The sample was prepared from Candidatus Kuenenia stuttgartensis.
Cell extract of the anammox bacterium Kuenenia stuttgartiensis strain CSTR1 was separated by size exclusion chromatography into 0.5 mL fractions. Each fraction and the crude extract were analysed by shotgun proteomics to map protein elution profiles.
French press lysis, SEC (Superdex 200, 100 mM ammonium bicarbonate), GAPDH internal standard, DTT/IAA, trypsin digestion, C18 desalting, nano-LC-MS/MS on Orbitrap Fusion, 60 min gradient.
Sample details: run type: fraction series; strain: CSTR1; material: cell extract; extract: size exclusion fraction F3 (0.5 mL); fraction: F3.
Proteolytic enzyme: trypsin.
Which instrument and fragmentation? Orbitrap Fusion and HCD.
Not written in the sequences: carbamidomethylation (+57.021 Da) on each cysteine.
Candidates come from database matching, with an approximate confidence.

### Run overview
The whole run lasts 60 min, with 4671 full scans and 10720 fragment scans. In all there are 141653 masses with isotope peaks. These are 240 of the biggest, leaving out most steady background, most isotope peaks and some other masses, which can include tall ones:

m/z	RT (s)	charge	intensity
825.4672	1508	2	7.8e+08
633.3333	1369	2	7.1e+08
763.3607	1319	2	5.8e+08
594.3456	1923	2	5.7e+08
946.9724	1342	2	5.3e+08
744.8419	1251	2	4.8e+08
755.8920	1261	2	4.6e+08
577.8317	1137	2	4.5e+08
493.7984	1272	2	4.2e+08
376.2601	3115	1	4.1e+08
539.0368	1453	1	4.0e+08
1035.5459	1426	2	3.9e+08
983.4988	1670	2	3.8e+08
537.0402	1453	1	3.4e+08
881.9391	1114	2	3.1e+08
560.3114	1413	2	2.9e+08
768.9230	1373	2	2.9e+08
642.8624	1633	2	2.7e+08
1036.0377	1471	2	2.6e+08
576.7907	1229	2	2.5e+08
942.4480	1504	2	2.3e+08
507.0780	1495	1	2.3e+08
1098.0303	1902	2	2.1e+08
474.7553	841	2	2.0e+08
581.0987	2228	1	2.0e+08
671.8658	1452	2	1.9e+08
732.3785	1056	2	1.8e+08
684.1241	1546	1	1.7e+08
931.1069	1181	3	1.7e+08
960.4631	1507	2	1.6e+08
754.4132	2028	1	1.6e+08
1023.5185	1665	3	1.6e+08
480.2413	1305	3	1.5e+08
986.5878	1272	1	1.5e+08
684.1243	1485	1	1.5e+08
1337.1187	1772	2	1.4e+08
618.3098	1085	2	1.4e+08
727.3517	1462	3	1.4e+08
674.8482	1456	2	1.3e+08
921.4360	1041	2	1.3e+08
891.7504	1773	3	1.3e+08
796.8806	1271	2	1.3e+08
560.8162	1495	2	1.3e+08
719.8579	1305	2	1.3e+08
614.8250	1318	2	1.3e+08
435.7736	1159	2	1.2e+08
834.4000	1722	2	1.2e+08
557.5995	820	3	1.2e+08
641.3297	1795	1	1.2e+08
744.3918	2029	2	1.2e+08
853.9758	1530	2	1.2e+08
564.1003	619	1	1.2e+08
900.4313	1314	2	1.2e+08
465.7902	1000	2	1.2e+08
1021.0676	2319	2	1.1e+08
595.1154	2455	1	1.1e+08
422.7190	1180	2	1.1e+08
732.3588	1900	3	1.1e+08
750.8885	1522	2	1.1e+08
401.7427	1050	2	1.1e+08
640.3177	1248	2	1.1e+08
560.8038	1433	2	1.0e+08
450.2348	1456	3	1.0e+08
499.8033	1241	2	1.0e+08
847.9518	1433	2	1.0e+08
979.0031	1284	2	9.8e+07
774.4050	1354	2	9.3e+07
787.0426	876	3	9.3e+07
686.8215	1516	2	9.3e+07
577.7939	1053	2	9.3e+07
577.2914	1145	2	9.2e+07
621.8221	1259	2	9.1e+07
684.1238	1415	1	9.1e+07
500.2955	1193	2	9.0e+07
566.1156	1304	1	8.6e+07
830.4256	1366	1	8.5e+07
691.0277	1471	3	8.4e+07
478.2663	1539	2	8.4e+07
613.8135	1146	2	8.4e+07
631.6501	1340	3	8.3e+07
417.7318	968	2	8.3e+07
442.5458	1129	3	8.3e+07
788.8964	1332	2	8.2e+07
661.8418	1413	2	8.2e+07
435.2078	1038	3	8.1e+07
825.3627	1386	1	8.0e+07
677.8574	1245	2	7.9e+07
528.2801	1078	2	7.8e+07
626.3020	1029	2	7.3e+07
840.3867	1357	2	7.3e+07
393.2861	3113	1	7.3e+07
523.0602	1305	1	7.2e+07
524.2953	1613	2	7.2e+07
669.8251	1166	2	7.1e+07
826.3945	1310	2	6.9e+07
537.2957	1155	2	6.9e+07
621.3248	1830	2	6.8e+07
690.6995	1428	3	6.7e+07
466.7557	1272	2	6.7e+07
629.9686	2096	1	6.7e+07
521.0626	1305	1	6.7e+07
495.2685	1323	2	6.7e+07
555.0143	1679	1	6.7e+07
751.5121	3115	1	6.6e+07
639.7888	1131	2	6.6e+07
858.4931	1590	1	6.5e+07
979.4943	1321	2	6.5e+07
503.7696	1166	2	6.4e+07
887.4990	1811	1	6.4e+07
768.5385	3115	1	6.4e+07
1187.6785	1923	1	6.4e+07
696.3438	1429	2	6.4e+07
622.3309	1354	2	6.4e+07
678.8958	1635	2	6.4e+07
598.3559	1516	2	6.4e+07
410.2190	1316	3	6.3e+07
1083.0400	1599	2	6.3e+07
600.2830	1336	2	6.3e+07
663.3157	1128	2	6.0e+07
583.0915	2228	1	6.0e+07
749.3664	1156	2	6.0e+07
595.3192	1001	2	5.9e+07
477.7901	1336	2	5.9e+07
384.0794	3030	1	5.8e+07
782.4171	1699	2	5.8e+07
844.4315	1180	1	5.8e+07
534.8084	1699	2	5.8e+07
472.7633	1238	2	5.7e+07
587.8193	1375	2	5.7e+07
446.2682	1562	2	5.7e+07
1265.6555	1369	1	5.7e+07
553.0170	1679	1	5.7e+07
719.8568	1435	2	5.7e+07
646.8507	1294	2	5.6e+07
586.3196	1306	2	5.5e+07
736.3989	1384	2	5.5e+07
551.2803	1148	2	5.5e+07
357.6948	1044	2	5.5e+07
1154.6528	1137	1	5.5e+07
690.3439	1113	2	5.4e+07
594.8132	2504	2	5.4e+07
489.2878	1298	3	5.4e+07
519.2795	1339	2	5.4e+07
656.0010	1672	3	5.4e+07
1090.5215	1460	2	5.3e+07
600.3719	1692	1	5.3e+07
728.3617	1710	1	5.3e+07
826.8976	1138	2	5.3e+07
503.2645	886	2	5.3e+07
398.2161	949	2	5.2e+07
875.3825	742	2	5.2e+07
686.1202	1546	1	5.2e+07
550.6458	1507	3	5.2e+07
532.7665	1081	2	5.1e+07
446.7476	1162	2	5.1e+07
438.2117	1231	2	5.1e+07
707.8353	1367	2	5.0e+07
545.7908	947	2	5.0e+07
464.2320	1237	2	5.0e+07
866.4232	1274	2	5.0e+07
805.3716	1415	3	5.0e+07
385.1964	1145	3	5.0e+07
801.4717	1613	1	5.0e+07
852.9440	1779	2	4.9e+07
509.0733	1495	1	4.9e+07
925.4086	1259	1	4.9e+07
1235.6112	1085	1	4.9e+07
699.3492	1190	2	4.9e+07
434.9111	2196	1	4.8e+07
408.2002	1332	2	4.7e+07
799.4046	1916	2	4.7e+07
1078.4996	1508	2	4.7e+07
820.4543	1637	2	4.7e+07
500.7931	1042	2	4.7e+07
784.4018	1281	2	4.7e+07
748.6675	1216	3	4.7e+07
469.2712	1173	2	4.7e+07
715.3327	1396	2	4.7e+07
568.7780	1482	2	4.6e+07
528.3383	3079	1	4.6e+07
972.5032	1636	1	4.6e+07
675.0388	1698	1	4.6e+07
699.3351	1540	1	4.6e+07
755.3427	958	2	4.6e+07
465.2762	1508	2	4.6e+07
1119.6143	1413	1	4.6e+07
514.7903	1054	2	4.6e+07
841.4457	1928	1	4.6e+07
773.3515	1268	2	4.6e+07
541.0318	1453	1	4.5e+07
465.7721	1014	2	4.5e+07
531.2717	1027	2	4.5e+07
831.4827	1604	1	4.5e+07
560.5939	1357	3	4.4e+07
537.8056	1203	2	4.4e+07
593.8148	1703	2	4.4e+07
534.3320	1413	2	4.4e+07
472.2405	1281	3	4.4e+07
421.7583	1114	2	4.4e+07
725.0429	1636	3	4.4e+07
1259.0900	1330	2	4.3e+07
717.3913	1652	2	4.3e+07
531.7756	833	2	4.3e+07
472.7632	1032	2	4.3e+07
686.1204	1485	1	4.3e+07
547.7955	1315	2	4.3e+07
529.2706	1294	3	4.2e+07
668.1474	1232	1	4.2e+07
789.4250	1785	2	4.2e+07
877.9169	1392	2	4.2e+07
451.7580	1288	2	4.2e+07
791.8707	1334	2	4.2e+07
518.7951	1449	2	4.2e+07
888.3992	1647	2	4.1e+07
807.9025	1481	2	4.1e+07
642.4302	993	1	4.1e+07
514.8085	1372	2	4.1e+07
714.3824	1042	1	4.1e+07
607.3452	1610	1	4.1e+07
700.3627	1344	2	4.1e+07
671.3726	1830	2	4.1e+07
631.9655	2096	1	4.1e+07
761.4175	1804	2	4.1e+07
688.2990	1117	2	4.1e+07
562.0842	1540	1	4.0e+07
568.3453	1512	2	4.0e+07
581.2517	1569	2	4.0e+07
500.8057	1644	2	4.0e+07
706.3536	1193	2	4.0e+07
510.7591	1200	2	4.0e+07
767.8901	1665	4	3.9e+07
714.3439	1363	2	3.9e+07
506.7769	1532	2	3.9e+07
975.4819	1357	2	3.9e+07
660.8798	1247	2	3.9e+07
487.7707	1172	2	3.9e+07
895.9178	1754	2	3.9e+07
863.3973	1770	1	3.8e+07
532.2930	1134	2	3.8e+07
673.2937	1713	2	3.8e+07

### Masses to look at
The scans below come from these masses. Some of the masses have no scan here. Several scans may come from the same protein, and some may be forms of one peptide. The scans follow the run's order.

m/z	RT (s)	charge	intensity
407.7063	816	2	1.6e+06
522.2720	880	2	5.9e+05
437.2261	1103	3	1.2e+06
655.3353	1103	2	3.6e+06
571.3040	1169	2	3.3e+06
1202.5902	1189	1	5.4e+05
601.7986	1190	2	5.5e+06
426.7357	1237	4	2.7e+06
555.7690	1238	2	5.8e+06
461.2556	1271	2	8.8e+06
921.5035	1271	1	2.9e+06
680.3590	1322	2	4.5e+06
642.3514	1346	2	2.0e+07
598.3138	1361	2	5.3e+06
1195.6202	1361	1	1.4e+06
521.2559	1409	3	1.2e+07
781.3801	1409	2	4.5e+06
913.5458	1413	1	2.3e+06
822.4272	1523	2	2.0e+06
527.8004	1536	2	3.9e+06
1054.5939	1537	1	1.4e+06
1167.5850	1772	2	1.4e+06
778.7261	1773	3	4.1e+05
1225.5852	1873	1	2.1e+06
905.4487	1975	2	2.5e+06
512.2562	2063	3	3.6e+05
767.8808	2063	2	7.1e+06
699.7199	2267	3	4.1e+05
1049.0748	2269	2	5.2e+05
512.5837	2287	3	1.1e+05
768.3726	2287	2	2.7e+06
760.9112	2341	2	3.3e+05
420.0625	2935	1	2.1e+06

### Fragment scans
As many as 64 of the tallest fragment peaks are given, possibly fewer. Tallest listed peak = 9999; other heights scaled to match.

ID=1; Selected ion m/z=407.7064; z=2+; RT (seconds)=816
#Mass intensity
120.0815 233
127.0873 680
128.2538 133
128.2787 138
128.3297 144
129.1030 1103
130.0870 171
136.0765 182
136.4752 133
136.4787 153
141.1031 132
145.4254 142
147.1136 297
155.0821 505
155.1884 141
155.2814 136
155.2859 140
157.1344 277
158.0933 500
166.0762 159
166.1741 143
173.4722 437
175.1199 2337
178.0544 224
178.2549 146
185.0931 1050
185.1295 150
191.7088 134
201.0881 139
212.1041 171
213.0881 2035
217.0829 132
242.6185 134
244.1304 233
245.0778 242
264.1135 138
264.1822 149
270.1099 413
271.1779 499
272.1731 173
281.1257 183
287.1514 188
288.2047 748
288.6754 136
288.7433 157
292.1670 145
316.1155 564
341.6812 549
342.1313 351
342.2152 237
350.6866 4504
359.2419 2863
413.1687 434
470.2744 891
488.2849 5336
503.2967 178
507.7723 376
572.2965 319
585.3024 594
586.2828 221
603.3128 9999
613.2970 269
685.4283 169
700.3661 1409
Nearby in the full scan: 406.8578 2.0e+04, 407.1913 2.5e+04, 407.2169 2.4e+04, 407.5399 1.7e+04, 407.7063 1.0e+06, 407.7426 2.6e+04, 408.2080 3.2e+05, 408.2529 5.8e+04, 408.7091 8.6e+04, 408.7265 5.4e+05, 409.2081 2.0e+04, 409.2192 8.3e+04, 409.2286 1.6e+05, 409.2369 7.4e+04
What each peak is: 127.09 GP-CO internal, 155.08 GP internal, 157.13 AI-CO internal, 158.09 y1-NH3+, 175.12 y1+, 185.09 PD-CO internal, 185.13 AI internal, 201.09 EA internal, 212.10 b3+, 213.09 PD internal, 217.08 DE-CO internal, 245.08 DE internal, 270.11 GPD internal, 271.18 y2-NH3+, 288.20 y2+, 316.12 DEA internal, 341.68 y6-H2O++, 342.13 PDE internal, 342.22 y3-NH3+, 350.69 y6++, 359.24 y3+, 413.17 PDEA internal, 470.27 y4-H2O+, 488.28 y4+, 585.30 y5-H2O+, 586.28 y5-NH3+, 603.31 y5+, 700.37 y6+
Proposed peptide: GGPDEAIR (confidence 99%)
Source protein: Similar to Tpr region of human peroxisomal targeting signal-1 receptor Pex5 (KsCSTR_11710, Q1PYD6, Kuenenia stuttgartiensis)

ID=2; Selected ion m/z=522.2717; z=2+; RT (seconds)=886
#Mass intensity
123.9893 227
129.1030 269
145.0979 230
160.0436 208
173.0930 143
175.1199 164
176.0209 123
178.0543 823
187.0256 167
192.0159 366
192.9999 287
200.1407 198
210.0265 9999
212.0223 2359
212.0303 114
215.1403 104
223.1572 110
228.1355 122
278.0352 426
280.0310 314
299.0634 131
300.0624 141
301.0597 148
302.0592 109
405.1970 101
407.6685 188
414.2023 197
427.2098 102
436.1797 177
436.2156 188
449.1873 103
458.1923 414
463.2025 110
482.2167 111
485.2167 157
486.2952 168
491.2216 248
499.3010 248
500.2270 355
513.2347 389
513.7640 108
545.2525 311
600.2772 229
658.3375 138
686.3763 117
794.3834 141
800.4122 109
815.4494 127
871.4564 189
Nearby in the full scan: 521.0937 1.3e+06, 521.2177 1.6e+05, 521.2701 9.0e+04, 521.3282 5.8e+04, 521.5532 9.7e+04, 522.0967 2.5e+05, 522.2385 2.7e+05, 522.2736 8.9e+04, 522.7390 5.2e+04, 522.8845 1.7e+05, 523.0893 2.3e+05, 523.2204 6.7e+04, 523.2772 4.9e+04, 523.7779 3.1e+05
What each peak is: 129.10 y1-H2O+, 145.10 a2+, 173.09 b2+, 486.30 y4+, 513.76 prec-NH3++, 686.38 y6+, 871.46 y8+
Proposed peptide: TAGQEAPELK (confidence 35%)
Source protein: Uncharacterized ABC transporter ATP-binding protein YdiF (oleB, A0A2C9CE82, Kuenenia stuttgartiensis), if the peptide is right

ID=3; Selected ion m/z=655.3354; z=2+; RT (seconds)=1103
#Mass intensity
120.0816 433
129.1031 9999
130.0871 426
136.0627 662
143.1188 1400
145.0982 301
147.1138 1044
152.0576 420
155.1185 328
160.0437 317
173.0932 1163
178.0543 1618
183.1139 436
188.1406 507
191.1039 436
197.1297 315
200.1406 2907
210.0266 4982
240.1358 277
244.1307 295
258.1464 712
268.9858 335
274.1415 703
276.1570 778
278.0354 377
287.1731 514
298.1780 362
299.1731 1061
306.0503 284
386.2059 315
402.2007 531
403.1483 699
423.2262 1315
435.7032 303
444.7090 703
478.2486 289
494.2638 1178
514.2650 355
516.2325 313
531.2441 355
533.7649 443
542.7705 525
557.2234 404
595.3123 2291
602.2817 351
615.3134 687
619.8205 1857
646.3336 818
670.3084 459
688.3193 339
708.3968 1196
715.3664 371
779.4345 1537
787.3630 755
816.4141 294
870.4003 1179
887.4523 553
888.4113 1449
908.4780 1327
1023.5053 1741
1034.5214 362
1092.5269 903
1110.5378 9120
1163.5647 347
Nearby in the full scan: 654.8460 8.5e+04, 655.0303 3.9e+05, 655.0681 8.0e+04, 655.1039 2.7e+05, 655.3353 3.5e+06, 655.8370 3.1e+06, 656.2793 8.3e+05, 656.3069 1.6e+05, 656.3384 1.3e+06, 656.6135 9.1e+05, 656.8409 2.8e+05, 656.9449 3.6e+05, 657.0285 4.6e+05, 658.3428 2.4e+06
What each peak is: 120.08 immonium F, 129.10 y1-H2O+, 130.09 y1-NH3+, 145.10 TA-CO internal, 147.11 y1+, 173.09 TA internal, 183.11 b2-NH3+, 200.14 b2+, 258.15 y2-H2O+, 276.16 y2+, 287.17 b3+, 402.20 b4+, 403.15 SDEA internal, 423.23 y3+, 494.26 y4+, 531.24 b5+, 595.31 y5+, 602.28 b6+, 619.82 y11++, 646.33 prec-H2O++, 708.40 y6+, 715.37 b7+, 779.43 y7+, 816.41 b8+, 887.45 b9+, 908.48 y8+, 1023.51 y9+, 1034.52 b10+, 1092.53 y10-H2O+, 1110.54 y10+, 1163.56 b11+
Proposed peptide: AKSDEAITAFEK (confidence 99%)
Source protein: Similar to Tpr region of human peroxisomal targeting signal-1 receptor Pex5 (KsCSTR_11710, Q1PYD6, Kuenenia stuttgartiensis)

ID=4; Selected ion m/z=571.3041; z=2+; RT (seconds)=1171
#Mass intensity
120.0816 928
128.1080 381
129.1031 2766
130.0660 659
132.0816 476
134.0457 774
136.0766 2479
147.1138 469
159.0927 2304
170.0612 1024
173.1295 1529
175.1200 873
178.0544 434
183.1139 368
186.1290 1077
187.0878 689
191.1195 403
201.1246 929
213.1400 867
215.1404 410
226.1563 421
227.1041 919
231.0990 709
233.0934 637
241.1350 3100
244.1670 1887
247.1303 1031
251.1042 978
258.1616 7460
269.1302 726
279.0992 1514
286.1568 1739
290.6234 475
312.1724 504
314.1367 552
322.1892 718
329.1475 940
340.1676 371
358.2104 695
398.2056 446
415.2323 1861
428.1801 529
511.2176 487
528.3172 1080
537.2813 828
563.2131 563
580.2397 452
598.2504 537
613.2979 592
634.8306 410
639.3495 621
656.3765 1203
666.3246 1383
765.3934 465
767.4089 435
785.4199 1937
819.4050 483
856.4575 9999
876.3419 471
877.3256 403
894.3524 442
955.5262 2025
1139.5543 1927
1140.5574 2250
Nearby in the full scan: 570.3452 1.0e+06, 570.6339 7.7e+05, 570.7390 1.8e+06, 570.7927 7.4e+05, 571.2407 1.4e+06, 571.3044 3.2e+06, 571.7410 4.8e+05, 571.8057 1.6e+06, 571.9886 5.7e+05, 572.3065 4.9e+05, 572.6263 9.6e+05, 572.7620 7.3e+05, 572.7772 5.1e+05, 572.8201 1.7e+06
What each peak is: 129.10 y1-H2O+, 147.11 y1+, 159.09 immonium W, 226.16 y2-H2O+, 244.17 y2+, 258.16 a2+, 286.16 b2+, 329.15 AEQ internal, 358.21 y3+, 398.21 y4-NH3+, 415.23 y4+, 528.32 y5+, 639.35 y6-NH3+, 656.38 y6+, 767.41 y7-H2O+, 785.42 y7+, 856.46 y8+, 955.53 y9+
Proposed peptide: WVAEQIGNPK (confidence 99%)
Source protein: Methylated-DNA--protein-cysteine methyltransferase (ogt, A0A2C9CH28, Kuenenia stuttgartiensis)

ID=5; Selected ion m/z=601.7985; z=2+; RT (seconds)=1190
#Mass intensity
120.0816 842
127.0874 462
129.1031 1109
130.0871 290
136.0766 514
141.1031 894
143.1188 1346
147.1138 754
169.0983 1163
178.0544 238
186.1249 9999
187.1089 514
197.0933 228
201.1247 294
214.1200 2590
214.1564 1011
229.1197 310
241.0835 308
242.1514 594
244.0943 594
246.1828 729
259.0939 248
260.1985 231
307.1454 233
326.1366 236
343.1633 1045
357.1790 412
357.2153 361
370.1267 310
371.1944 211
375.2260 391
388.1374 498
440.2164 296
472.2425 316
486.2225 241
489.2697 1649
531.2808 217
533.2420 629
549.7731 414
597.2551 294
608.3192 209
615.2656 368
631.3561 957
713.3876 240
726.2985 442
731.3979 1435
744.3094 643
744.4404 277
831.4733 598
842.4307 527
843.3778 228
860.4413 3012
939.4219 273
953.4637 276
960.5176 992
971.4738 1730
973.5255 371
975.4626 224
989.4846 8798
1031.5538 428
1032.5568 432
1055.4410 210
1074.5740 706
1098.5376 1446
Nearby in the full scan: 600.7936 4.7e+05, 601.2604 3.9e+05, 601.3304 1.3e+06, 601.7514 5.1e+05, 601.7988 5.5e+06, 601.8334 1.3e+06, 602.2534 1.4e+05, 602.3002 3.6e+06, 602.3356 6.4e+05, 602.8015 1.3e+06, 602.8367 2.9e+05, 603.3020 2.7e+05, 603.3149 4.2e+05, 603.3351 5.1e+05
What each peak is: 129.10 y1-H2O+, 130.09 y1-NH3+, 147.11 y1+, 186.12 a2+, 197.09 b2-NH3+, 201.12 VE-CO internal, 214.12 b2+, 229.12 VE internal, 241.08 EE-H2O internal, 244.09 NE internal, 246.18 y2+, 259.09 EE internal, 326.14 b3-NH3+, 343.16 b3+, 357.18 EIN internal, 357.22 y3-H2O+, 370.13 EEE-H2O internal, 375.23 y3+, 388.14 EEE internal, 472.24 y4-NH3+, 486.22 EEIN internal, 489.27 y4+, 713.39 y6-H2O+, 731.40 y6+, 842.43 y7-H2O+, 860.44 y7+, 971.47 y8-H2O+, 989.48 y8+
Proposed peptide: NVEEEINEVK (confidence 99%)
Source protein: Sec-independent protein translocase protein TatA (tatA, A0A2C9CLE5, Kuenenia stuttgartiensis)

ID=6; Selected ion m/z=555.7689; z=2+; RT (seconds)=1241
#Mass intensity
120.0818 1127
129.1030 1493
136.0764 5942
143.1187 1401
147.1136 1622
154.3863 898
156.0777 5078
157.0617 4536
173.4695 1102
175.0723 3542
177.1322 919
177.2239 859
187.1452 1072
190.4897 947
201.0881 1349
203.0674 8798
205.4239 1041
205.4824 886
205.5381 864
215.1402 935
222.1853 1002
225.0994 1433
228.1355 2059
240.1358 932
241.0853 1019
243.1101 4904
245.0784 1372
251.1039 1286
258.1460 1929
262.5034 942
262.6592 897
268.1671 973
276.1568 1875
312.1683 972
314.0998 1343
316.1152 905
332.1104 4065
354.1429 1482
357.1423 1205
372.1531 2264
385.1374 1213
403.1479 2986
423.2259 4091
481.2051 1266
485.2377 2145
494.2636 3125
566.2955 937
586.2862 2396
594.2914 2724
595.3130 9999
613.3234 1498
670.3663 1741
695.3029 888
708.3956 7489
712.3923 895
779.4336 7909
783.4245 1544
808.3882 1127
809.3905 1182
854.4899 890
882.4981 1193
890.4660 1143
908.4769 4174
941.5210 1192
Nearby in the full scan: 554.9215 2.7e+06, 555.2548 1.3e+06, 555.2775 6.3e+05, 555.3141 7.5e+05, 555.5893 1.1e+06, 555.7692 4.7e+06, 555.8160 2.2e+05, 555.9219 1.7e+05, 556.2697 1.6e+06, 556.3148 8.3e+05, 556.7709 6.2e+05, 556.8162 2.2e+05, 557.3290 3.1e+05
Relative to scan 3, this peptide measures about 199.13 Da lighter. The peaks in common include that scan's y1+, y2+, y3+, y4+, y5+, y6+, y7+ and y8+. Moved by the same mass: scan 3's b4+ to 203.07 (b2+ here), b5+ to 332.11 (b3+ here), b6+ to 403.15 (b4+ here).
What each peak is: 120.08 immonium F, 129.10 y1-H2O+, 147.11 y1+, 175.07 a2+, 187.15 IT-CO internal, 201.09 EA internal, 203.07 b2+, 215.14 IT internal, 245.08 DE internal, 258.15 y2-H2O+, 276.16 y2+, 314.10 b3-H2O+, 316.12 DEA internal, 332.11 b3+, 385.14 b4-H2O+, 403.15 b4+, 423.23 y3+, 494.26 y4+, 595.31 y5+, 708.40 y6+, 779.43 y7+, 890.47 y8-H2O+, 908.48 y8+
Proposed peptide: SDEAITAFEK (confidence 99%)
Source protein: Similar to Tpr region of human peroxisomal targeting signal-1 receptor Pex5 (KsCSTR_11710, Q1PYD6, Kuenenia stuttgartiensis)

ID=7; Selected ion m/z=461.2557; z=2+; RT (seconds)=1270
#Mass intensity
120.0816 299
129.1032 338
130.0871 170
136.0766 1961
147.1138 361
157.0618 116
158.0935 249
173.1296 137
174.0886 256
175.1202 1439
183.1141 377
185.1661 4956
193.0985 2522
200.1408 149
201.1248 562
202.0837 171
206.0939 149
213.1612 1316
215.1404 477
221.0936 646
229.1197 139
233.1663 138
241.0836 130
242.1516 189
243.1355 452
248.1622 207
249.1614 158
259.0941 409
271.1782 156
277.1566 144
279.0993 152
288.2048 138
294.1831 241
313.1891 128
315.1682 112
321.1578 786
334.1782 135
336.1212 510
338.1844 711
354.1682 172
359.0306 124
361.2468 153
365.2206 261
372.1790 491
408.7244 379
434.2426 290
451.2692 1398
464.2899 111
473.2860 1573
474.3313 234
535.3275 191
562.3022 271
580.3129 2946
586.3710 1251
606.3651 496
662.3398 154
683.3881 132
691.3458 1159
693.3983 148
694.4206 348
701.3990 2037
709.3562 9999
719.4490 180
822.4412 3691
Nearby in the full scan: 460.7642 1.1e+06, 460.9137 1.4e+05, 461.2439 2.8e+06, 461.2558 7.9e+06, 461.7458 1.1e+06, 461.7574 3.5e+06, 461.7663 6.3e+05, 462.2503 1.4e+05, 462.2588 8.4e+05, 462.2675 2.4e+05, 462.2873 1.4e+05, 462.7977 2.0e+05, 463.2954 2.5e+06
What each peak is: 136.08 immonium Y, 158.09 y1-NH3+, 175.12 y1+, 185.17 a2+, 213.16 b2+, 215.14 LE-CO internal, 241.08 EE-H2O internal, 243.14 LE internal, 249.16 LY-CO internal, 259.09 EE internal, 277.16 LY internal, 321.16 y2-NH3+, 338.18 y2+, 354.17 LEE-H2O internal, 372.18 LEE internal, 434.24 y3-NH3+, 451.27 y3+, 562.30 y4-H2O+, 580.31 y4+, 691.35 y5-H2O+, 709.36 y5+, 822.44 y6+
Proposed peptide: VLEELYR (confidence 99%)
Source protein: Similar to Tpr region of human peroxisomal targeting signal-1 receptor Pex5 (KsCSTR_11710, Q1PYD6, Kuenenia stuttgartiensis)

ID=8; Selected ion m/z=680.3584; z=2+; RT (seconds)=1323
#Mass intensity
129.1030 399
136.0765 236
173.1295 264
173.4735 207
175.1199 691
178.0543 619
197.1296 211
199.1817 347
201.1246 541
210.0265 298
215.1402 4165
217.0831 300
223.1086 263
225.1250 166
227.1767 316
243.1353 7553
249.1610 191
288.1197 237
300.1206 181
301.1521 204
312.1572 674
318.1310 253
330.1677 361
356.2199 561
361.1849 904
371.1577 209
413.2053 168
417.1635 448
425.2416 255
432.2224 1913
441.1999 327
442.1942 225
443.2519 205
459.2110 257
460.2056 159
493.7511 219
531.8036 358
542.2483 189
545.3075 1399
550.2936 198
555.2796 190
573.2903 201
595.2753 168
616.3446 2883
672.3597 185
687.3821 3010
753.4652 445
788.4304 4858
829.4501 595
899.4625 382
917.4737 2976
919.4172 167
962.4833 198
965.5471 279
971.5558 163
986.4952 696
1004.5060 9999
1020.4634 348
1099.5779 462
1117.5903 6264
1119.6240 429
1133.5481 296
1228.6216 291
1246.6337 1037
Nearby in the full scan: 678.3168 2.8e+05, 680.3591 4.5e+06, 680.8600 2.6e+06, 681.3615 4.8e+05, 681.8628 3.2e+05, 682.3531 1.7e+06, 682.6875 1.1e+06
What each peak is: 173.13 IS-CO internal, 175.12 y1+, 201.12 IS internal, 215.14 a2+, 217.08 SE internal, 225.13 b2-H2O+, 243.14 b2+, 300.12 SET-H2O internal, 312.16 EIS-H2O internal, 318.13 SET internal, 330.17 EIS internal, 356.22 b3+, 361.18 y3+, 425.24 b4-H2O+, 432.22 y4+, 443.25 b4+, 459.21 EISE internal, 493.75 y10-H2O++, 545.31 y5+, 550.29 y11-H2O++, 616.34 y6+, 687.38 y7+, 788.43 y8+, 899.46 y9-H2O+, 917.47 y9+, 986.50 y10-H2O+, 1004.51 y10+, 1099.58 y11-H2O+, 1117.59 y11+, 1228.62 y12-H2O+, 1246.63 y12+
Proposed peptide: IEISETAAIAGER (confidence 99%)
Source protein: Dihydrolipoamide acetyltransferase component of pyruvate dehydrogenase complex (sucB, Q1Q664, Kuenenia stuttgartiensis)

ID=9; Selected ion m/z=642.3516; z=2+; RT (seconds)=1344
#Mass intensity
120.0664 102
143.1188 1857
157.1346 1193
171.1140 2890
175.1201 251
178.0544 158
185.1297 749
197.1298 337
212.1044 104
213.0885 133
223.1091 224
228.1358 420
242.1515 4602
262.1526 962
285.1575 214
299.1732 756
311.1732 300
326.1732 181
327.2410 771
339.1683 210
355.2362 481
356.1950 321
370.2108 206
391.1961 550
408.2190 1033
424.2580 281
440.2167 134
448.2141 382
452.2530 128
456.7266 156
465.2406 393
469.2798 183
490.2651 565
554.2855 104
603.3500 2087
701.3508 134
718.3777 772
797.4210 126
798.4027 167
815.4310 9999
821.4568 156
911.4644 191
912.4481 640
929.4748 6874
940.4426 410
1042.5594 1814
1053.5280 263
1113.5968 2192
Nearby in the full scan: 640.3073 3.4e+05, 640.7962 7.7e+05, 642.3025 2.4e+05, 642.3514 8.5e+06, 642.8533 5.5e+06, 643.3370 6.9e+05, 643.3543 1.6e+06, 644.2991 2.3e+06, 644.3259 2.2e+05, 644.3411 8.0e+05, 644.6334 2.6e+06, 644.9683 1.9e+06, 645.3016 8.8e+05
What each peak is: 143.12 a2+, 157.13 AI-CO internal, 171.11 b2+, 175.12 y1+, 185.13 AI internal, 212.10 NP internal, 213.09 PD internal, 228.14 IN internal, 242.15 b3+, 262.15 y2+, 299.17 AIN internal, 326.17 PDL internal, 327.24 a4+, 355.24 b4+, 391.20 y3+, 408.22 y7++, 440.22 INPD internal, 452.25 b5-NH3+, 456.73 y8-NH3++, 465.24 y8++, 469.28 b5+, 490.27 y4+, 554.29 PDLVE internal, 603.35 y5+, 701.35 y6-NH3+, 718.38 y6+, 797.42 y7-H2O+, 798.40 y7-NH3+, 815.43 y7+, 911.46 y8-H2O+, 912.45 y8-NH3+, 929.47 y8+, 1042.56 y9+, 1113.60 y10+
Proposed peptide: AVAINPDLVESR (confidence 99%)
Source protein: Similar to Tpr region of human peroxisomal targeting signal-1 receptor Pex5 (KsCSTR_11710, Q1PYD6, Kuenenia stuttgartiensis)

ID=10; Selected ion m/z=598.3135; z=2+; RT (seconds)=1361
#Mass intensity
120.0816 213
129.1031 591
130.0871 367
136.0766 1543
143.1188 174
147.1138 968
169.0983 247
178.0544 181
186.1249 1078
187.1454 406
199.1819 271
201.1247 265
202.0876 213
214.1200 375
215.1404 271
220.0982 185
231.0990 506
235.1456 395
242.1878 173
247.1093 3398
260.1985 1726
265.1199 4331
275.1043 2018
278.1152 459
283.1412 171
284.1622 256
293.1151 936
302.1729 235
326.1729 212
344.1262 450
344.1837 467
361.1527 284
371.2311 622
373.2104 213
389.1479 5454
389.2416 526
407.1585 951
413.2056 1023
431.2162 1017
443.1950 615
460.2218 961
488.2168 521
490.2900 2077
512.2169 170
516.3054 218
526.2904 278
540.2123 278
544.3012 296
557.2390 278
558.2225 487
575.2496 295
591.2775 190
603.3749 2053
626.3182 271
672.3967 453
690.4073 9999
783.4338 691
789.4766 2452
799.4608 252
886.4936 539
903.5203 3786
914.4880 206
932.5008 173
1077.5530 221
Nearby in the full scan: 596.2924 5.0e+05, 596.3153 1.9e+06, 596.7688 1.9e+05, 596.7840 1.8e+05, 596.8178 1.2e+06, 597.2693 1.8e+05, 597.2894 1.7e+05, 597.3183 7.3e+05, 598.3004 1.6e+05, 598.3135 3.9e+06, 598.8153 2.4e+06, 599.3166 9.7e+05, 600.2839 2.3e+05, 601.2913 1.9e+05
What each peak is: 129.10 y1-H2O+, 130.09 y1-NH3+, 136.08 immonium Y, 147.11 y1+, 186.12 NV-CO internal, 187.15 LT-CO internal, 201.12 SL internal, 214.12 NV internal, 215.14 LT internal, 231.10 TE internal, 242.19 y2-H2O+, 260.20 y2+, 265.12 a2+, 275.10 b2-H2O+, 278.12 YN internal, 284.16 SLT-H2O internal, 293.12 b2+, 302.17 SLT internal, 326.17 LTE-H2O internal, 344.18 LTE internal, 371.23 y3-H2O+, 389.15 b3-H2O+, 389.24 y3+, 407.16 b3+, 431.22 SLTE internal, 488.22 b4-H2O+, 490.29 y4+, 575.25 b5-H2O+, 603.37 y5+, 672.40 y6-H2O+, 690.41 y6+, 789.48 y7+, 886.49 y8-NH3+, 903.52 y8+
Proposed peptide: EYNVSLTEIK (confidence 99%)
Source protein: Dihydrolipoamide acetyltransferase component of pyruvate dehydrogenase complex (sucB, Q1Q664, Kuenenia stuttgartiensis)

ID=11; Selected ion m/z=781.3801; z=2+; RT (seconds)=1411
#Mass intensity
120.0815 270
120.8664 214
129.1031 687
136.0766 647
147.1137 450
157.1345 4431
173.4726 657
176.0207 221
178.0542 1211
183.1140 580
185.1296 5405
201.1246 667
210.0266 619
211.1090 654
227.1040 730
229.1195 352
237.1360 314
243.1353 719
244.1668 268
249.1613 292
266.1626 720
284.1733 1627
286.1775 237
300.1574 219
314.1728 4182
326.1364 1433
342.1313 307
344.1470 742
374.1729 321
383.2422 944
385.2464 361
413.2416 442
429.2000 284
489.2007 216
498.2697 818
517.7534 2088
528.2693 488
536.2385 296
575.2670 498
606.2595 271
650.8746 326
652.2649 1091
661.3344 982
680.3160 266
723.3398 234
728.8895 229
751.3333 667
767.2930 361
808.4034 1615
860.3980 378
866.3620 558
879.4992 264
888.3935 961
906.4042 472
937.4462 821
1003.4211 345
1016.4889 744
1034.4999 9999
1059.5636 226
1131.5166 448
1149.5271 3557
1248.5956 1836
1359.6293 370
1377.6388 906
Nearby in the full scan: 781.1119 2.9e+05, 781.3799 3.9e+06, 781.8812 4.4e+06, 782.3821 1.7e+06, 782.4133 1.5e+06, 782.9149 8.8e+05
What each peak is: 120.08 immonium F, 129.10 y1-H2O+, 136.08 immonium Y, 147.11 y1+, 157.13 a2+, 185.13 b2+, 201.12 EV-CO internal, 211.11 EV-H2O internal, 227.10 PE internal, 229.12 EV internal, 237.14 VH internal, 243.14 LE internal, 266.16 y2-H2O+, 284.17 y2+, 286.18 a3+, 314.17 b3+, 326.14 EVD-H2O internal, 342.13 DPE internal, 344.15 EVD internal, 374.17 PEF internal, 383.24 y3+, 385.25 a4+, 413.24 b4+, 489.20 DPEF internal, 498.27 y4+, 517.75 y8++, 528.27 b5+, 575.27 y9++, 652.26 PEFYD internal, 661.33 y5+, 680.32 y11-H2O++, 751.33 PEFYDV internal, 808.40 y6+, 937.45 y7+, 1016.49 y8-H2O+, 1034.50 y8+, 1131.52 y9-H2O+, 1149.53 y9+, 1248.60 y10+, 1359.63 y11-H2O+, 1377.64 y11+
Proposed peptide: ALEVDPEFYDVHK (confidence 99%)
Source protein: Similar to Tpr region of human peroxisomal targeting signal-1 receptor Pex5 (KsCSTR_11710, Q1PYD6, Kuenenia stuttgartiensis)

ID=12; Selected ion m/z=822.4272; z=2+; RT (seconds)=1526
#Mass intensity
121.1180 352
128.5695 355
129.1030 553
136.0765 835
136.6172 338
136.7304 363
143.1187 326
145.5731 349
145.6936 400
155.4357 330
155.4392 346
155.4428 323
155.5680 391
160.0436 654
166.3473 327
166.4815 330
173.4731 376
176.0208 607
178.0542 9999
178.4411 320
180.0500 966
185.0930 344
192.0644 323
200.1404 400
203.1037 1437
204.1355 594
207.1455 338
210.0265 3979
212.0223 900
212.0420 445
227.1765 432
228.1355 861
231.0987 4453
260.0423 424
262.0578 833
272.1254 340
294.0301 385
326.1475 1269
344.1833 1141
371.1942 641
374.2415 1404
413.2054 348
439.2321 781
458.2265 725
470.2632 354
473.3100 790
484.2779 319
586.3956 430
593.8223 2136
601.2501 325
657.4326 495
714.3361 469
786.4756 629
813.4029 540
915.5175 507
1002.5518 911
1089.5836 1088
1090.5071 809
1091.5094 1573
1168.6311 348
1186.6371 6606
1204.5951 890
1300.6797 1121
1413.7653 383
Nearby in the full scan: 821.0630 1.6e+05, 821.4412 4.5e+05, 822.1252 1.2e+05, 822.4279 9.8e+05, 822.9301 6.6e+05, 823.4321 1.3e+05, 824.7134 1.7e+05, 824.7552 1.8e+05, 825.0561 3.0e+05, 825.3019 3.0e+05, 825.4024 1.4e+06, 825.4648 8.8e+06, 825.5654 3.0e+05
What each peak is: 129.10 y1-H2O+, 185.09 PS internal, 200.14 LN-CO internal, 203.10 a2+, 204.14 y2+, 228.14 LN internal, 231.10 b2+, 272.13 PSS internal, 344.18 b3+, 374.24 y4+, 458.23 b4+, 473.31 y5+, 586.40 y6+, 593.82 y12++, 601.25 PSSEEA internal, 657.43 y7+, 786.48 y8+, 915.52 y9+, 1002.55 y10+, 1089.58 y11+, 1168.63 y12-H2O+, 1186.64 y12+, 1300.68 y13+, 1413.77 y14+
Proposed peptide: TELNPSSEEALVGLGK (confidence 99%)
Source protein: Similar to Tpr region of human peroxisomal targeting signal-1 receptor Pex5 (KsCSTR_11710, Q1PYD6, Kuenenia stuttgartiensis)

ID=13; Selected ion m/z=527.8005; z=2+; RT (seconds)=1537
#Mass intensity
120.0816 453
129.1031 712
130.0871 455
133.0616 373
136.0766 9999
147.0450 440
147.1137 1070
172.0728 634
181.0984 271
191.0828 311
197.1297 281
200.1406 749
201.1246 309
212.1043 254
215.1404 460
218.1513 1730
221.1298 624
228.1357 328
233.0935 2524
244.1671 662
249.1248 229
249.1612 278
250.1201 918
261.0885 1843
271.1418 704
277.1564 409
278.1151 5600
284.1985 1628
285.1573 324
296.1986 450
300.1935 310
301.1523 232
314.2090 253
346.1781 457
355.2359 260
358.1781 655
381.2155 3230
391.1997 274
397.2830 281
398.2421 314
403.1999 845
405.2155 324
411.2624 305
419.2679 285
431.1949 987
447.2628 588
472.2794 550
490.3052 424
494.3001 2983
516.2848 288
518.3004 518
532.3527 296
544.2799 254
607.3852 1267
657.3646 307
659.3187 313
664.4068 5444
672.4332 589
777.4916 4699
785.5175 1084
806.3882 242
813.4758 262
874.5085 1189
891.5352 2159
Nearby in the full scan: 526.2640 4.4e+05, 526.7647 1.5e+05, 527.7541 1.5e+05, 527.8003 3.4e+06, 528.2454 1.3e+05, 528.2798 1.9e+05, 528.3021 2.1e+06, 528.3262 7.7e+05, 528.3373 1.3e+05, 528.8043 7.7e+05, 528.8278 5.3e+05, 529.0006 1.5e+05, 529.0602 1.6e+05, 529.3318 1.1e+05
What each peak is: 129.10 y1-H2O+, 130.09 y1-NH3+, 136.08 immonium Y, 147.11 y1+, 200.14 y2-H2O+, 201.12 y2-NH3+, 218.15 y2+, 228.14 NL internal, 249.16 LY-CO internal, 250.12 a2+, 261.09 b2-NH3+, 277.16 LY internal, 278.12 b2+, 284.20 LGI internal, 285.16 NLG internal, 381.22 y3+, 391.20 b3+, 397.28 LGIL internal, 398.24 NLGI internal, 431.19 b4-NH3+, 447.26 GILY internal, 494.30 y4+, 544.28 b5-NH3+, 607.39 y5+, 657.36 b6-NH3+, 664.41 y6+, 777.49 y7+, 874.51 y8-NH3+, 891.54 y8+
Proposed peptide: YNLGILYAK (confidence 99%)
Source protein: Similar to Tpr region of human peroxisomal targeting signal-1 receptor Pex5 (KsCSTR_11710, Q1PYD6, Kuenenia stuttgartiensis)

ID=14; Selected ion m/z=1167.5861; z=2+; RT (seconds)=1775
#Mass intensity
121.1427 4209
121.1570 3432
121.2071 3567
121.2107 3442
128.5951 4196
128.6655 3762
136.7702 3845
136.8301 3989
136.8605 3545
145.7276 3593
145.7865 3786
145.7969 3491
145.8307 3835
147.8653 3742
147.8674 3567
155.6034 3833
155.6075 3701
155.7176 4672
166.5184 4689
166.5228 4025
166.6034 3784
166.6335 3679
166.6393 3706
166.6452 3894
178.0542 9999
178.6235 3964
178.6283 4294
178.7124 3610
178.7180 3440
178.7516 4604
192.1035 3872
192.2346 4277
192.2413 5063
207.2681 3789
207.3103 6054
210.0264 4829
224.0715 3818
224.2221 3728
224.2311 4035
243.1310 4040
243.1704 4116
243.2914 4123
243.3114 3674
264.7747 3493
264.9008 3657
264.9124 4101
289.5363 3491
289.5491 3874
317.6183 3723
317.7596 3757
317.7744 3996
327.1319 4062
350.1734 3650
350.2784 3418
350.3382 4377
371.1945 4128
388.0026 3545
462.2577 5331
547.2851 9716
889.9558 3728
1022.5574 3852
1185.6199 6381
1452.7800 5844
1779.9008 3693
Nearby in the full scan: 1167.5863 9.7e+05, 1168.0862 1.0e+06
What each peak is: 371.19 b4+, 462.26 y4+, 889.96 y16++, 1022.56 y9+, 1185.62 y10+, 1452.78 y13+
Proposed peptide: AAVEANPNDPAVYYNLAVLSDK (confidence 85%)
Source protein: Similar to Tpr region of human peroxisomal targeting signal-1 receptor Pex5 (KsCSTR_11710, Q1PYD6, Kuenenia stuttgartiensis)

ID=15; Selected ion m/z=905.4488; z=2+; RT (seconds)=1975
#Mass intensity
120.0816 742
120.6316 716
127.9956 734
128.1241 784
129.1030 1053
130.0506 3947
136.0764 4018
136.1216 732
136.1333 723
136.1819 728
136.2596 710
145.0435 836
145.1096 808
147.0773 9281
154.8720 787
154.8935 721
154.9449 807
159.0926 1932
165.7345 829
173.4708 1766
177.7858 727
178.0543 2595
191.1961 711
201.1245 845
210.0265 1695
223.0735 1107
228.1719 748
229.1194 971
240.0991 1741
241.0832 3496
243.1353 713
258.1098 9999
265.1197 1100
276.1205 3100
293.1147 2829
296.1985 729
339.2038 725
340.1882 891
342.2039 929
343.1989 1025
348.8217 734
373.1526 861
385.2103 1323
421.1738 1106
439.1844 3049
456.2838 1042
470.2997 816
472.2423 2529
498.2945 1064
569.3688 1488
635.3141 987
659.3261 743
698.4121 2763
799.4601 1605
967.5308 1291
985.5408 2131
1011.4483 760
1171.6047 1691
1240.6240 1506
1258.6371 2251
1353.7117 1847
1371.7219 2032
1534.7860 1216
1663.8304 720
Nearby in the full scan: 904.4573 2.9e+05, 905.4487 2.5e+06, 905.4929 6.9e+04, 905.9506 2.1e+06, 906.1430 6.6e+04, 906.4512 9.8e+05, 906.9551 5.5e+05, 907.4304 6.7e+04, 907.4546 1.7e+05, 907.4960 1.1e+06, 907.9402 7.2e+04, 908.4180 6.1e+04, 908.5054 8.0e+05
What each peak is: 130.05 y1-NH3+, 136.08 immonium Y, 147.08 y1+, 159.09 immonium W, 201.12 SL internal, 228.17 b2+, 229.12 DI internal, 243.14 LE internal, 258.11 y2-H2O+, 265.12 YE-CO internal, 276.12 y2+, 293.11 YE internal, 342.20 DIL internal, 343.20 b3+, 373.15 WGE internal, 421.17 y3-H2O+, 439.18 y3+, 456.28 b4+, 470.30 KDIL internal, 569.37 b5+, 698.41 b6+, 799.46 b7+, 967.53 b8-H2O+, 985.54 b8+, 1011.45 y8+, 1171.60 b10+, 1240.62 b11-H2O+, 1258.64 b11+, 1353.71 b12-H2O+, 1371.72 b12+, 1534.79 b13+, 1663.83 b14+
Proposed peptide: VKDILETWGESLYEQ (confidence 99%)
Source protein: Dihydrolipoamide acetyltransferase component of pyruvate dehydrogenase complex (sucB, Q1Q664, Kuenenia stuttgartiensis)

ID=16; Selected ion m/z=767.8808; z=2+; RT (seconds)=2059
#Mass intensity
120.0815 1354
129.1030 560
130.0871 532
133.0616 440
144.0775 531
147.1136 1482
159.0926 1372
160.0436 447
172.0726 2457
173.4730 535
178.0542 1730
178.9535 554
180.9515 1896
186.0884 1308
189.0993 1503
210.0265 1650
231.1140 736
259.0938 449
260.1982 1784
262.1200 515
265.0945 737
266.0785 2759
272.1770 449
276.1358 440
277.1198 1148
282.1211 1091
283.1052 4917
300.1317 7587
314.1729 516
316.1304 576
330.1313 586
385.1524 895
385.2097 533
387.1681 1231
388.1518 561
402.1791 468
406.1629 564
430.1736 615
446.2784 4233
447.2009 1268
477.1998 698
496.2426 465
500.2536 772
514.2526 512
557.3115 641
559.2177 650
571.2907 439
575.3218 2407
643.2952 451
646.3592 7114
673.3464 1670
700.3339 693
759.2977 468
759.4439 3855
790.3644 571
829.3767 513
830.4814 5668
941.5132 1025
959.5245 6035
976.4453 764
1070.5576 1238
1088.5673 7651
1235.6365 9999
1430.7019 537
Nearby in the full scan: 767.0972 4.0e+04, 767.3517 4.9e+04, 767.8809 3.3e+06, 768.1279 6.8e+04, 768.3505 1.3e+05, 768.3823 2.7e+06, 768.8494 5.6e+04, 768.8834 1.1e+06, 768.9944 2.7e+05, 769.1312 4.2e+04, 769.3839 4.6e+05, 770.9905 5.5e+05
What each peak is: 120.08 immonium F, 129.10 y1-H2O+, 130.09 y1-NH3+, 144.08 a2+, 147.11 y1+, 159.09 immonium W, 172.07 b2+, 186.09 GQ internal, 259.09 EE internal, 260.20 y2+, 276.14 QF internal, 277.12 FE internal, 282.12 b3-H2O+, 283.11 b3-NH3+, 300.13 b3+, 314.17 EAI internal, 316.13 EW internal, 330.13 EEA internal, 385.21 EAIA internal, 387.17 AEW internal, 388.15 FEE-H2O internal, 406.16 FEE internal, 430.17 b4-NH3+, 446.28 y3+, 447.20 b4+, 477.20 FEEA internal, 500.25 IAEW internal, 557.31 y4-H2O+, 559.22 b5-NH3+, 575.32 y4+, 646.36 y5+, 673.35 y11-H2O++, 759.30 b7-NH3+, 759.44 y6+, 830.48 y7+, 941.51 y8-H2O+, 959.52 y8+, 1070.56 y9-H2O+, 1088.57 y9+, 1235.64 y10+
Proposed peptide: NGQFEEAIAEWLK (confidence 99%)
Source protein: Similar to Tpr region of human peroxisomal targeting signal-1 receptor Pex5 (KsCSTR_11710, Q1PYD6, Kuenenia stuttgartiensis)

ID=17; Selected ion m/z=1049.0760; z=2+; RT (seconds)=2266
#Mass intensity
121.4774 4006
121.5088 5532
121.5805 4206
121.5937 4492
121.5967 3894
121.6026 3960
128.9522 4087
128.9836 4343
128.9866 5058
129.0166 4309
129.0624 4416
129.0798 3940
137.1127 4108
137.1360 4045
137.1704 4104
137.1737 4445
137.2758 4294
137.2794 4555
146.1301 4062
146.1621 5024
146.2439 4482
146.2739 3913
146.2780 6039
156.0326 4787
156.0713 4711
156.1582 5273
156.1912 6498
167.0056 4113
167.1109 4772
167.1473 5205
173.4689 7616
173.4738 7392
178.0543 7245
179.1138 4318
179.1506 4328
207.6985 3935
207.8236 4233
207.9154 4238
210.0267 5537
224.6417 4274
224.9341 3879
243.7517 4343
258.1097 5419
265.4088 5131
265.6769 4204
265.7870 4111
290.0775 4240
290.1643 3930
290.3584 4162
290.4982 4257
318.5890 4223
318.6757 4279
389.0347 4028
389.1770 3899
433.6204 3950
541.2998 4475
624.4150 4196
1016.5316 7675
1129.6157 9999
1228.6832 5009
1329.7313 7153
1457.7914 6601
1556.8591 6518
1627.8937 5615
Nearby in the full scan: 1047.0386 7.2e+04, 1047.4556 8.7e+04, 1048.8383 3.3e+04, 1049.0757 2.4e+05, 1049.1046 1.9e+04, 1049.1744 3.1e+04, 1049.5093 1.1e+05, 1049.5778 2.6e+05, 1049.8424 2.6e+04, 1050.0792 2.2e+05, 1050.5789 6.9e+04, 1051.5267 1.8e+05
What each peak is: 258.11 b3+, 541.30 b6+, 1016.53 y9+, 1129.62 y10+, 1228.68 y11+, 1329.73 y12+, 1457.79 y13+, 1556.86 y14+, 1627.89 y15+
Proposed peptide: EGAVLAVQTVIAQIEEGEIK (confidence 90%)
Source protein: Dihydrolipoamide acetyltransferase component of pyruvate dehydrogenase complex (sucB, Q1Q664, Kuenenia stuttgartiensis)

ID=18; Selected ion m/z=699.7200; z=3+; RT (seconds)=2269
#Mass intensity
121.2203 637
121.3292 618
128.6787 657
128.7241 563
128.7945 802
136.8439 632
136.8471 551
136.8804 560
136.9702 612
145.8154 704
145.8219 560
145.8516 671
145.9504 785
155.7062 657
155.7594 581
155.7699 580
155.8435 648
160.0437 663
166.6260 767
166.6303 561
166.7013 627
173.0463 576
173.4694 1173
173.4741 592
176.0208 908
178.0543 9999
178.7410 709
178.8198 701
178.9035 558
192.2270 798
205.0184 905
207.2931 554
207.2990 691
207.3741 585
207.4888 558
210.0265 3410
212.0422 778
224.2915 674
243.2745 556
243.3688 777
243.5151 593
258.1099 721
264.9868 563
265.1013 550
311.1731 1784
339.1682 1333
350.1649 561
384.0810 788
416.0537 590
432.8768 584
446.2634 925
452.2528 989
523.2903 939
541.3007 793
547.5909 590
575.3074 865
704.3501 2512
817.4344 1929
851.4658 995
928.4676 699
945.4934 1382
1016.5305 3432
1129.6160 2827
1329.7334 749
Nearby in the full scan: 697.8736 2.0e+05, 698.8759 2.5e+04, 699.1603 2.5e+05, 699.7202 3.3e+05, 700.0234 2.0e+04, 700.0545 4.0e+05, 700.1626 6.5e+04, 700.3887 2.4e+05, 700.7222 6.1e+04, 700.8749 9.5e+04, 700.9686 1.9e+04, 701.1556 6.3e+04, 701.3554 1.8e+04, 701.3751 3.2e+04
Same neutral mass as scan 17, in a different charge state and at about the same time. The peaks in common include scan 17's b3+, b6+, y9+, y10+ and y12+.
What each peak is: 258.11 b3+, 339.17 b4-H2O+, 446.26 y4+, 452.25 b5-H2O+, 523.29 b6-H2O+, 541.30 b6+, 575.31 y5+, 704.35 y6+, 817.43 y7+, 851.47 b9-H2O+, 928.47 y8-NH3+, 945.49 y8+, 1016.53 y9+, 1129.62 y10+, 1329.73 y12+
Proposed peptide: EGAVLAVQTVIAQIEEGEIK (confidence 99%)
Source protein: Dihydrolipoamide acetyltransferase component of pyruvate dehydrogenase complex (sucB, Q1Q664, Kuenenia stuttgartiensis)

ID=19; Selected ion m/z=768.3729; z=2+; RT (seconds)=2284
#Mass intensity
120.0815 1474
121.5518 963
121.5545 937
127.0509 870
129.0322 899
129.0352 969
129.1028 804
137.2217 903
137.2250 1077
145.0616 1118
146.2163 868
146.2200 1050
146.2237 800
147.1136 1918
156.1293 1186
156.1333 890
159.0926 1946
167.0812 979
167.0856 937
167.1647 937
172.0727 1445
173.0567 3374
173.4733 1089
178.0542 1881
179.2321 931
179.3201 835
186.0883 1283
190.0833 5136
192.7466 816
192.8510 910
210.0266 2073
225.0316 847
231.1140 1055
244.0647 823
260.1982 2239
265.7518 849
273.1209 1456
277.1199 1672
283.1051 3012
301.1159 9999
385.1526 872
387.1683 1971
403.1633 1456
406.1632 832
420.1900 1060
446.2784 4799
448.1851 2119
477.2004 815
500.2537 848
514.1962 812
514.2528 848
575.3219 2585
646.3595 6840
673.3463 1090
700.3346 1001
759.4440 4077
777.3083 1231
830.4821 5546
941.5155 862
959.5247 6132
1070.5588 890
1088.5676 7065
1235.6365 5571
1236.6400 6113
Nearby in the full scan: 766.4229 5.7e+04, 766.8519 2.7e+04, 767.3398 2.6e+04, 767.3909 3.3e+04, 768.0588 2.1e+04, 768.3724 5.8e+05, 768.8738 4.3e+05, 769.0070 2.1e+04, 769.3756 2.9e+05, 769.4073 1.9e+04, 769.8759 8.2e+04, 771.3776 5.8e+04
Relative to scan 16, this peptide measures about 0.98 Da heavier. Recurring here: scan 16's y3+, y4+, y5+, y6+, y7+, y8+, y9+ and y10+. Shifted by that mass: that scan's b2+ to 173.06, b3+ to 301.12, b4+ to 448.19.
What each peak is: 120.08 immonium F, 129.10 y1-H2O+, 145.06 a2+, 147.11 y1+, 159.09 immonium W, 173.06 b2+, 186.09 GQ internal, 260.20 y2+, 273.12 a3+, 277.12 FE internal, 283.11 b3-H2O+, 301.12 b3+, 387.17 AEW internal, 406.16 FEE internal, 420.19 a4+, 446.28 y3+, 448.19 b4+, 477.20 FEEA internal, 500.25 IAEW internal, 575.32 y4+, 646.36 y5+, 673.35 y11-H2O++, 759.44 y6+, 777.31 b7+, 830.48 y7+, 941.52 y8-H2O+, 959.52 y8+, 1070.56 y9-H2O+, 1088.57 y9+, 1235.64 y10+, 1236.64 y10+ isotope
Proposed peptide: N[Deamidated]GQFEEAIAEWLK (confidence 99%)
Source protein: Similar to Tpr region of human peroxisomal targeting signal-1 receptor Pex5 (KsCSTR_11710, Q1PYD6, Kuenenia stuttgartiensis)

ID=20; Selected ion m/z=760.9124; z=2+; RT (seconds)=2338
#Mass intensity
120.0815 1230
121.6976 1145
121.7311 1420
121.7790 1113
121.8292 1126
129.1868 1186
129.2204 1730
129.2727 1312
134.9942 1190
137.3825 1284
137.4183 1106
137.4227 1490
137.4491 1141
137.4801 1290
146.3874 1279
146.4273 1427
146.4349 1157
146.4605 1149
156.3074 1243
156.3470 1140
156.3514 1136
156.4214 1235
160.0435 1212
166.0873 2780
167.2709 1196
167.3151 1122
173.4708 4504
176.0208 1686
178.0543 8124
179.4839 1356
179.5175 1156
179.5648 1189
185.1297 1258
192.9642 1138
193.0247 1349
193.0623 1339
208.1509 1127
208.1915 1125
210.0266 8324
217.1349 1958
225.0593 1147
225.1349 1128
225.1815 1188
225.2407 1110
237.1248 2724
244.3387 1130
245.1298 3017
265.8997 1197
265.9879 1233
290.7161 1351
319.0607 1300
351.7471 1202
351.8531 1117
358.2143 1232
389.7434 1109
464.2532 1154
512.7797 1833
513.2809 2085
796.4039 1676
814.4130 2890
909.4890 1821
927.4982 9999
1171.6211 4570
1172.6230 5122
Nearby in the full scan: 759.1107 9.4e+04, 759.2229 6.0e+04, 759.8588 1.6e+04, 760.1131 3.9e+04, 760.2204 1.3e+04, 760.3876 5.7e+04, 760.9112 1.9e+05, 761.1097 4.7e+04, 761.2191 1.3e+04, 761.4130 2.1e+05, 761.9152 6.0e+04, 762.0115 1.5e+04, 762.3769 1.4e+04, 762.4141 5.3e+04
What each peak is: 120.08 immonium F, 166.09 y1+, 237.12 y2+, 358.21 LPF internal, 464.25 b8++, 512.78 b9++, 513.28 b9++ isotope, 796.40 b7-H2O+, 814.41 b7+, 909.49 b8-H2O+, 927.50 b8+, 1171.62 b10+, 1172.62 b10+ isotope
Proposed peptide: EGIHLTYLPFIAF (confidence 99%)
Source protein: Dihydrolipoamide acetyltransferase component of pyruvate dehydrogenase complex (sucB, Q1Q664, Kuenenia stuttgartiensis)

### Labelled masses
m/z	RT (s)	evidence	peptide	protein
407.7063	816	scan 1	GGPDEAIR	Similar to Tpr region of human peroxisomal targeting signal-1 receptor Pex5 (Q1PYD6)
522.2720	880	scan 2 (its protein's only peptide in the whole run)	TAGQEAPELK (only a guess)	oleB, if the peptide is right (rests on one peptide)
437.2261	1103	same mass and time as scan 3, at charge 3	AKSDEAITAFEK	Similar to Tpr region of human peroxisomal targeting signal-1 receptor Pex5 (Q1PYD6)
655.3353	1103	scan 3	AKSDEAITAFEK	Similar to Tpr region of human peroxisomal targeting signal-1 receptor Pex5 (Q1PYD6)
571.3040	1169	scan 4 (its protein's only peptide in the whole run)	WVAEQIGNPK	ogt (rests on one peptide)
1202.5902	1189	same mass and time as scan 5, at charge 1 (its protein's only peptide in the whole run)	NVEEEINEVK	tatA (rests on one peptide)
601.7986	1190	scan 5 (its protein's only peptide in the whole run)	NVEEEINEVK	tatA (rests on one peptide)
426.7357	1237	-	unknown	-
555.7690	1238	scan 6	SDEAITAFEK	Similar to Tpr region of human peroxisomal targeting signal-1 receptor Pex5 (Q1PYD6)
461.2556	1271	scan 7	VLEELYR	Similar to Tpr region of human peroxisomal targeting signal-1 receptor Pex5 (Q1PYD6)
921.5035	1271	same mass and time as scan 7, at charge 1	VLEELYR	Similar to Tpr region of human peroxisomal targeting signal-1 receptor Pex5 (Q1PYD6)
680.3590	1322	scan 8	IEISETAAIAGER	sucB
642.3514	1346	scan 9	AVAINPDLVESR	Similar to Tpr region of human peroxisomal targeting signal-1 receptor Pex5 (Q1PYD6)
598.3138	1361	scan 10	EYNVSLTEIK	sucB
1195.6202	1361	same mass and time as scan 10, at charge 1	EYNVSLTEIK	sucB
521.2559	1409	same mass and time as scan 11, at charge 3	ALEVDPEFYDVHK	Similar to Tpr region of human peroxisomal targeting signal-1 receptor Pex5 (Q1PYD6)
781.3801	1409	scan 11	ALEVDPEFYDVHK	Similar to Tpr region of human peroxisomal targeting signal-1 receptor Pex5 (Q1PYD6)
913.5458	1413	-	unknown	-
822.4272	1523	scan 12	TELNPSSEEALVGLGK	Similar to Tpr region of human peroxisomal targeting signal-1 receptor Pex5 (Q1PYD6)
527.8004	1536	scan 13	YNLGILYAK	Similar to Tpr region of human peroxisomal targeting signal-1 receptor Pex5 (Q1PYD6)
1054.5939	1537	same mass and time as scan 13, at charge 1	YNLGILYAK	Similar to Tpr region of human peroxisomal targeting signal-1 receptor Pex5 (Q1PYD6)
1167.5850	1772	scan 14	AAVEANPNDPAVYYNLAVLSDK	Similar to Tpr region of human peroxisomal targeting signal-1 receptor Pex5 (Q1PYD6)
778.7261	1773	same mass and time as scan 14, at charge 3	AAVEANPNDPAVYYNLAVLSDK	Similar to Tpr region of human peroxisomal targeting signal-1 receptor Pex5 (Q1PYD6)
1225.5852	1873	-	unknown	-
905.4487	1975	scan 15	VKDILETWGESLYEQ	sucB
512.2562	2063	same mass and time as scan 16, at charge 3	NGQFEEAIAEWLK	Similar to Tpr region of human peroxisomal targeting signal-1 receptor Pex5 (Q1PYD6)
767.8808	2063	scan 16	NGQFEEAIAEWLK	Similar to Tpr region of human peroxisomal targeting signal-1 receptor Pex5 (Q1PYD6)
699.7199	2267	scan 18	EGAVLAVQTVIAQIEEGEIK	sucB
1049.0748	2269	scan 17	EGAVLAVQTVIAQIEEGEIK	sucB
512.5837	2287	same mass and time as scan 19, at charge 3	N[Deamidated]GQFEEAIAEWLK	Similar to Tpr region of human peroxisomal targeting signal-1 receptor Pex5 (Q1PYD6)
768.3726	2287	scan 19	N[Deamidated]GQFEEAIAEWLK	Similar to Tpr region of human peroxisomal targeting signal-1 receptor Pex5 (Q1PYD6)
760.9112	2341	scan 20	EGIHLTYLPFIAF	sucB
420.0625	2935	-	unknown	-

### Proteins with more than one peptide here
- Scans 1, 3, 6, 7, 9, 11, 12, 13, 14, 16 and 19: 10 peptides of Similar to Tpr region of human peroxisomal targeting signal-1 receptor Pex5 (KsCSTR_11710, Q1PYD6, Kuenenia stuttgartiensis). These scans cover residues 65-86, 101-116, 122-133, 156-163, 168-201 and 270-289 of its 312 residues.
- Scans 8, 10, 15, 17, 18 and 20: 5 peptides of Dihydrolipoamide acetyltransferase component of pyruvate dehydrogenase complex (sucB, Q1Q664, Kuenenia stuttgartiensis). These scans cover residues 63-82, 98-110, 127-136, 224-236 and 389-403 of its 416 residues.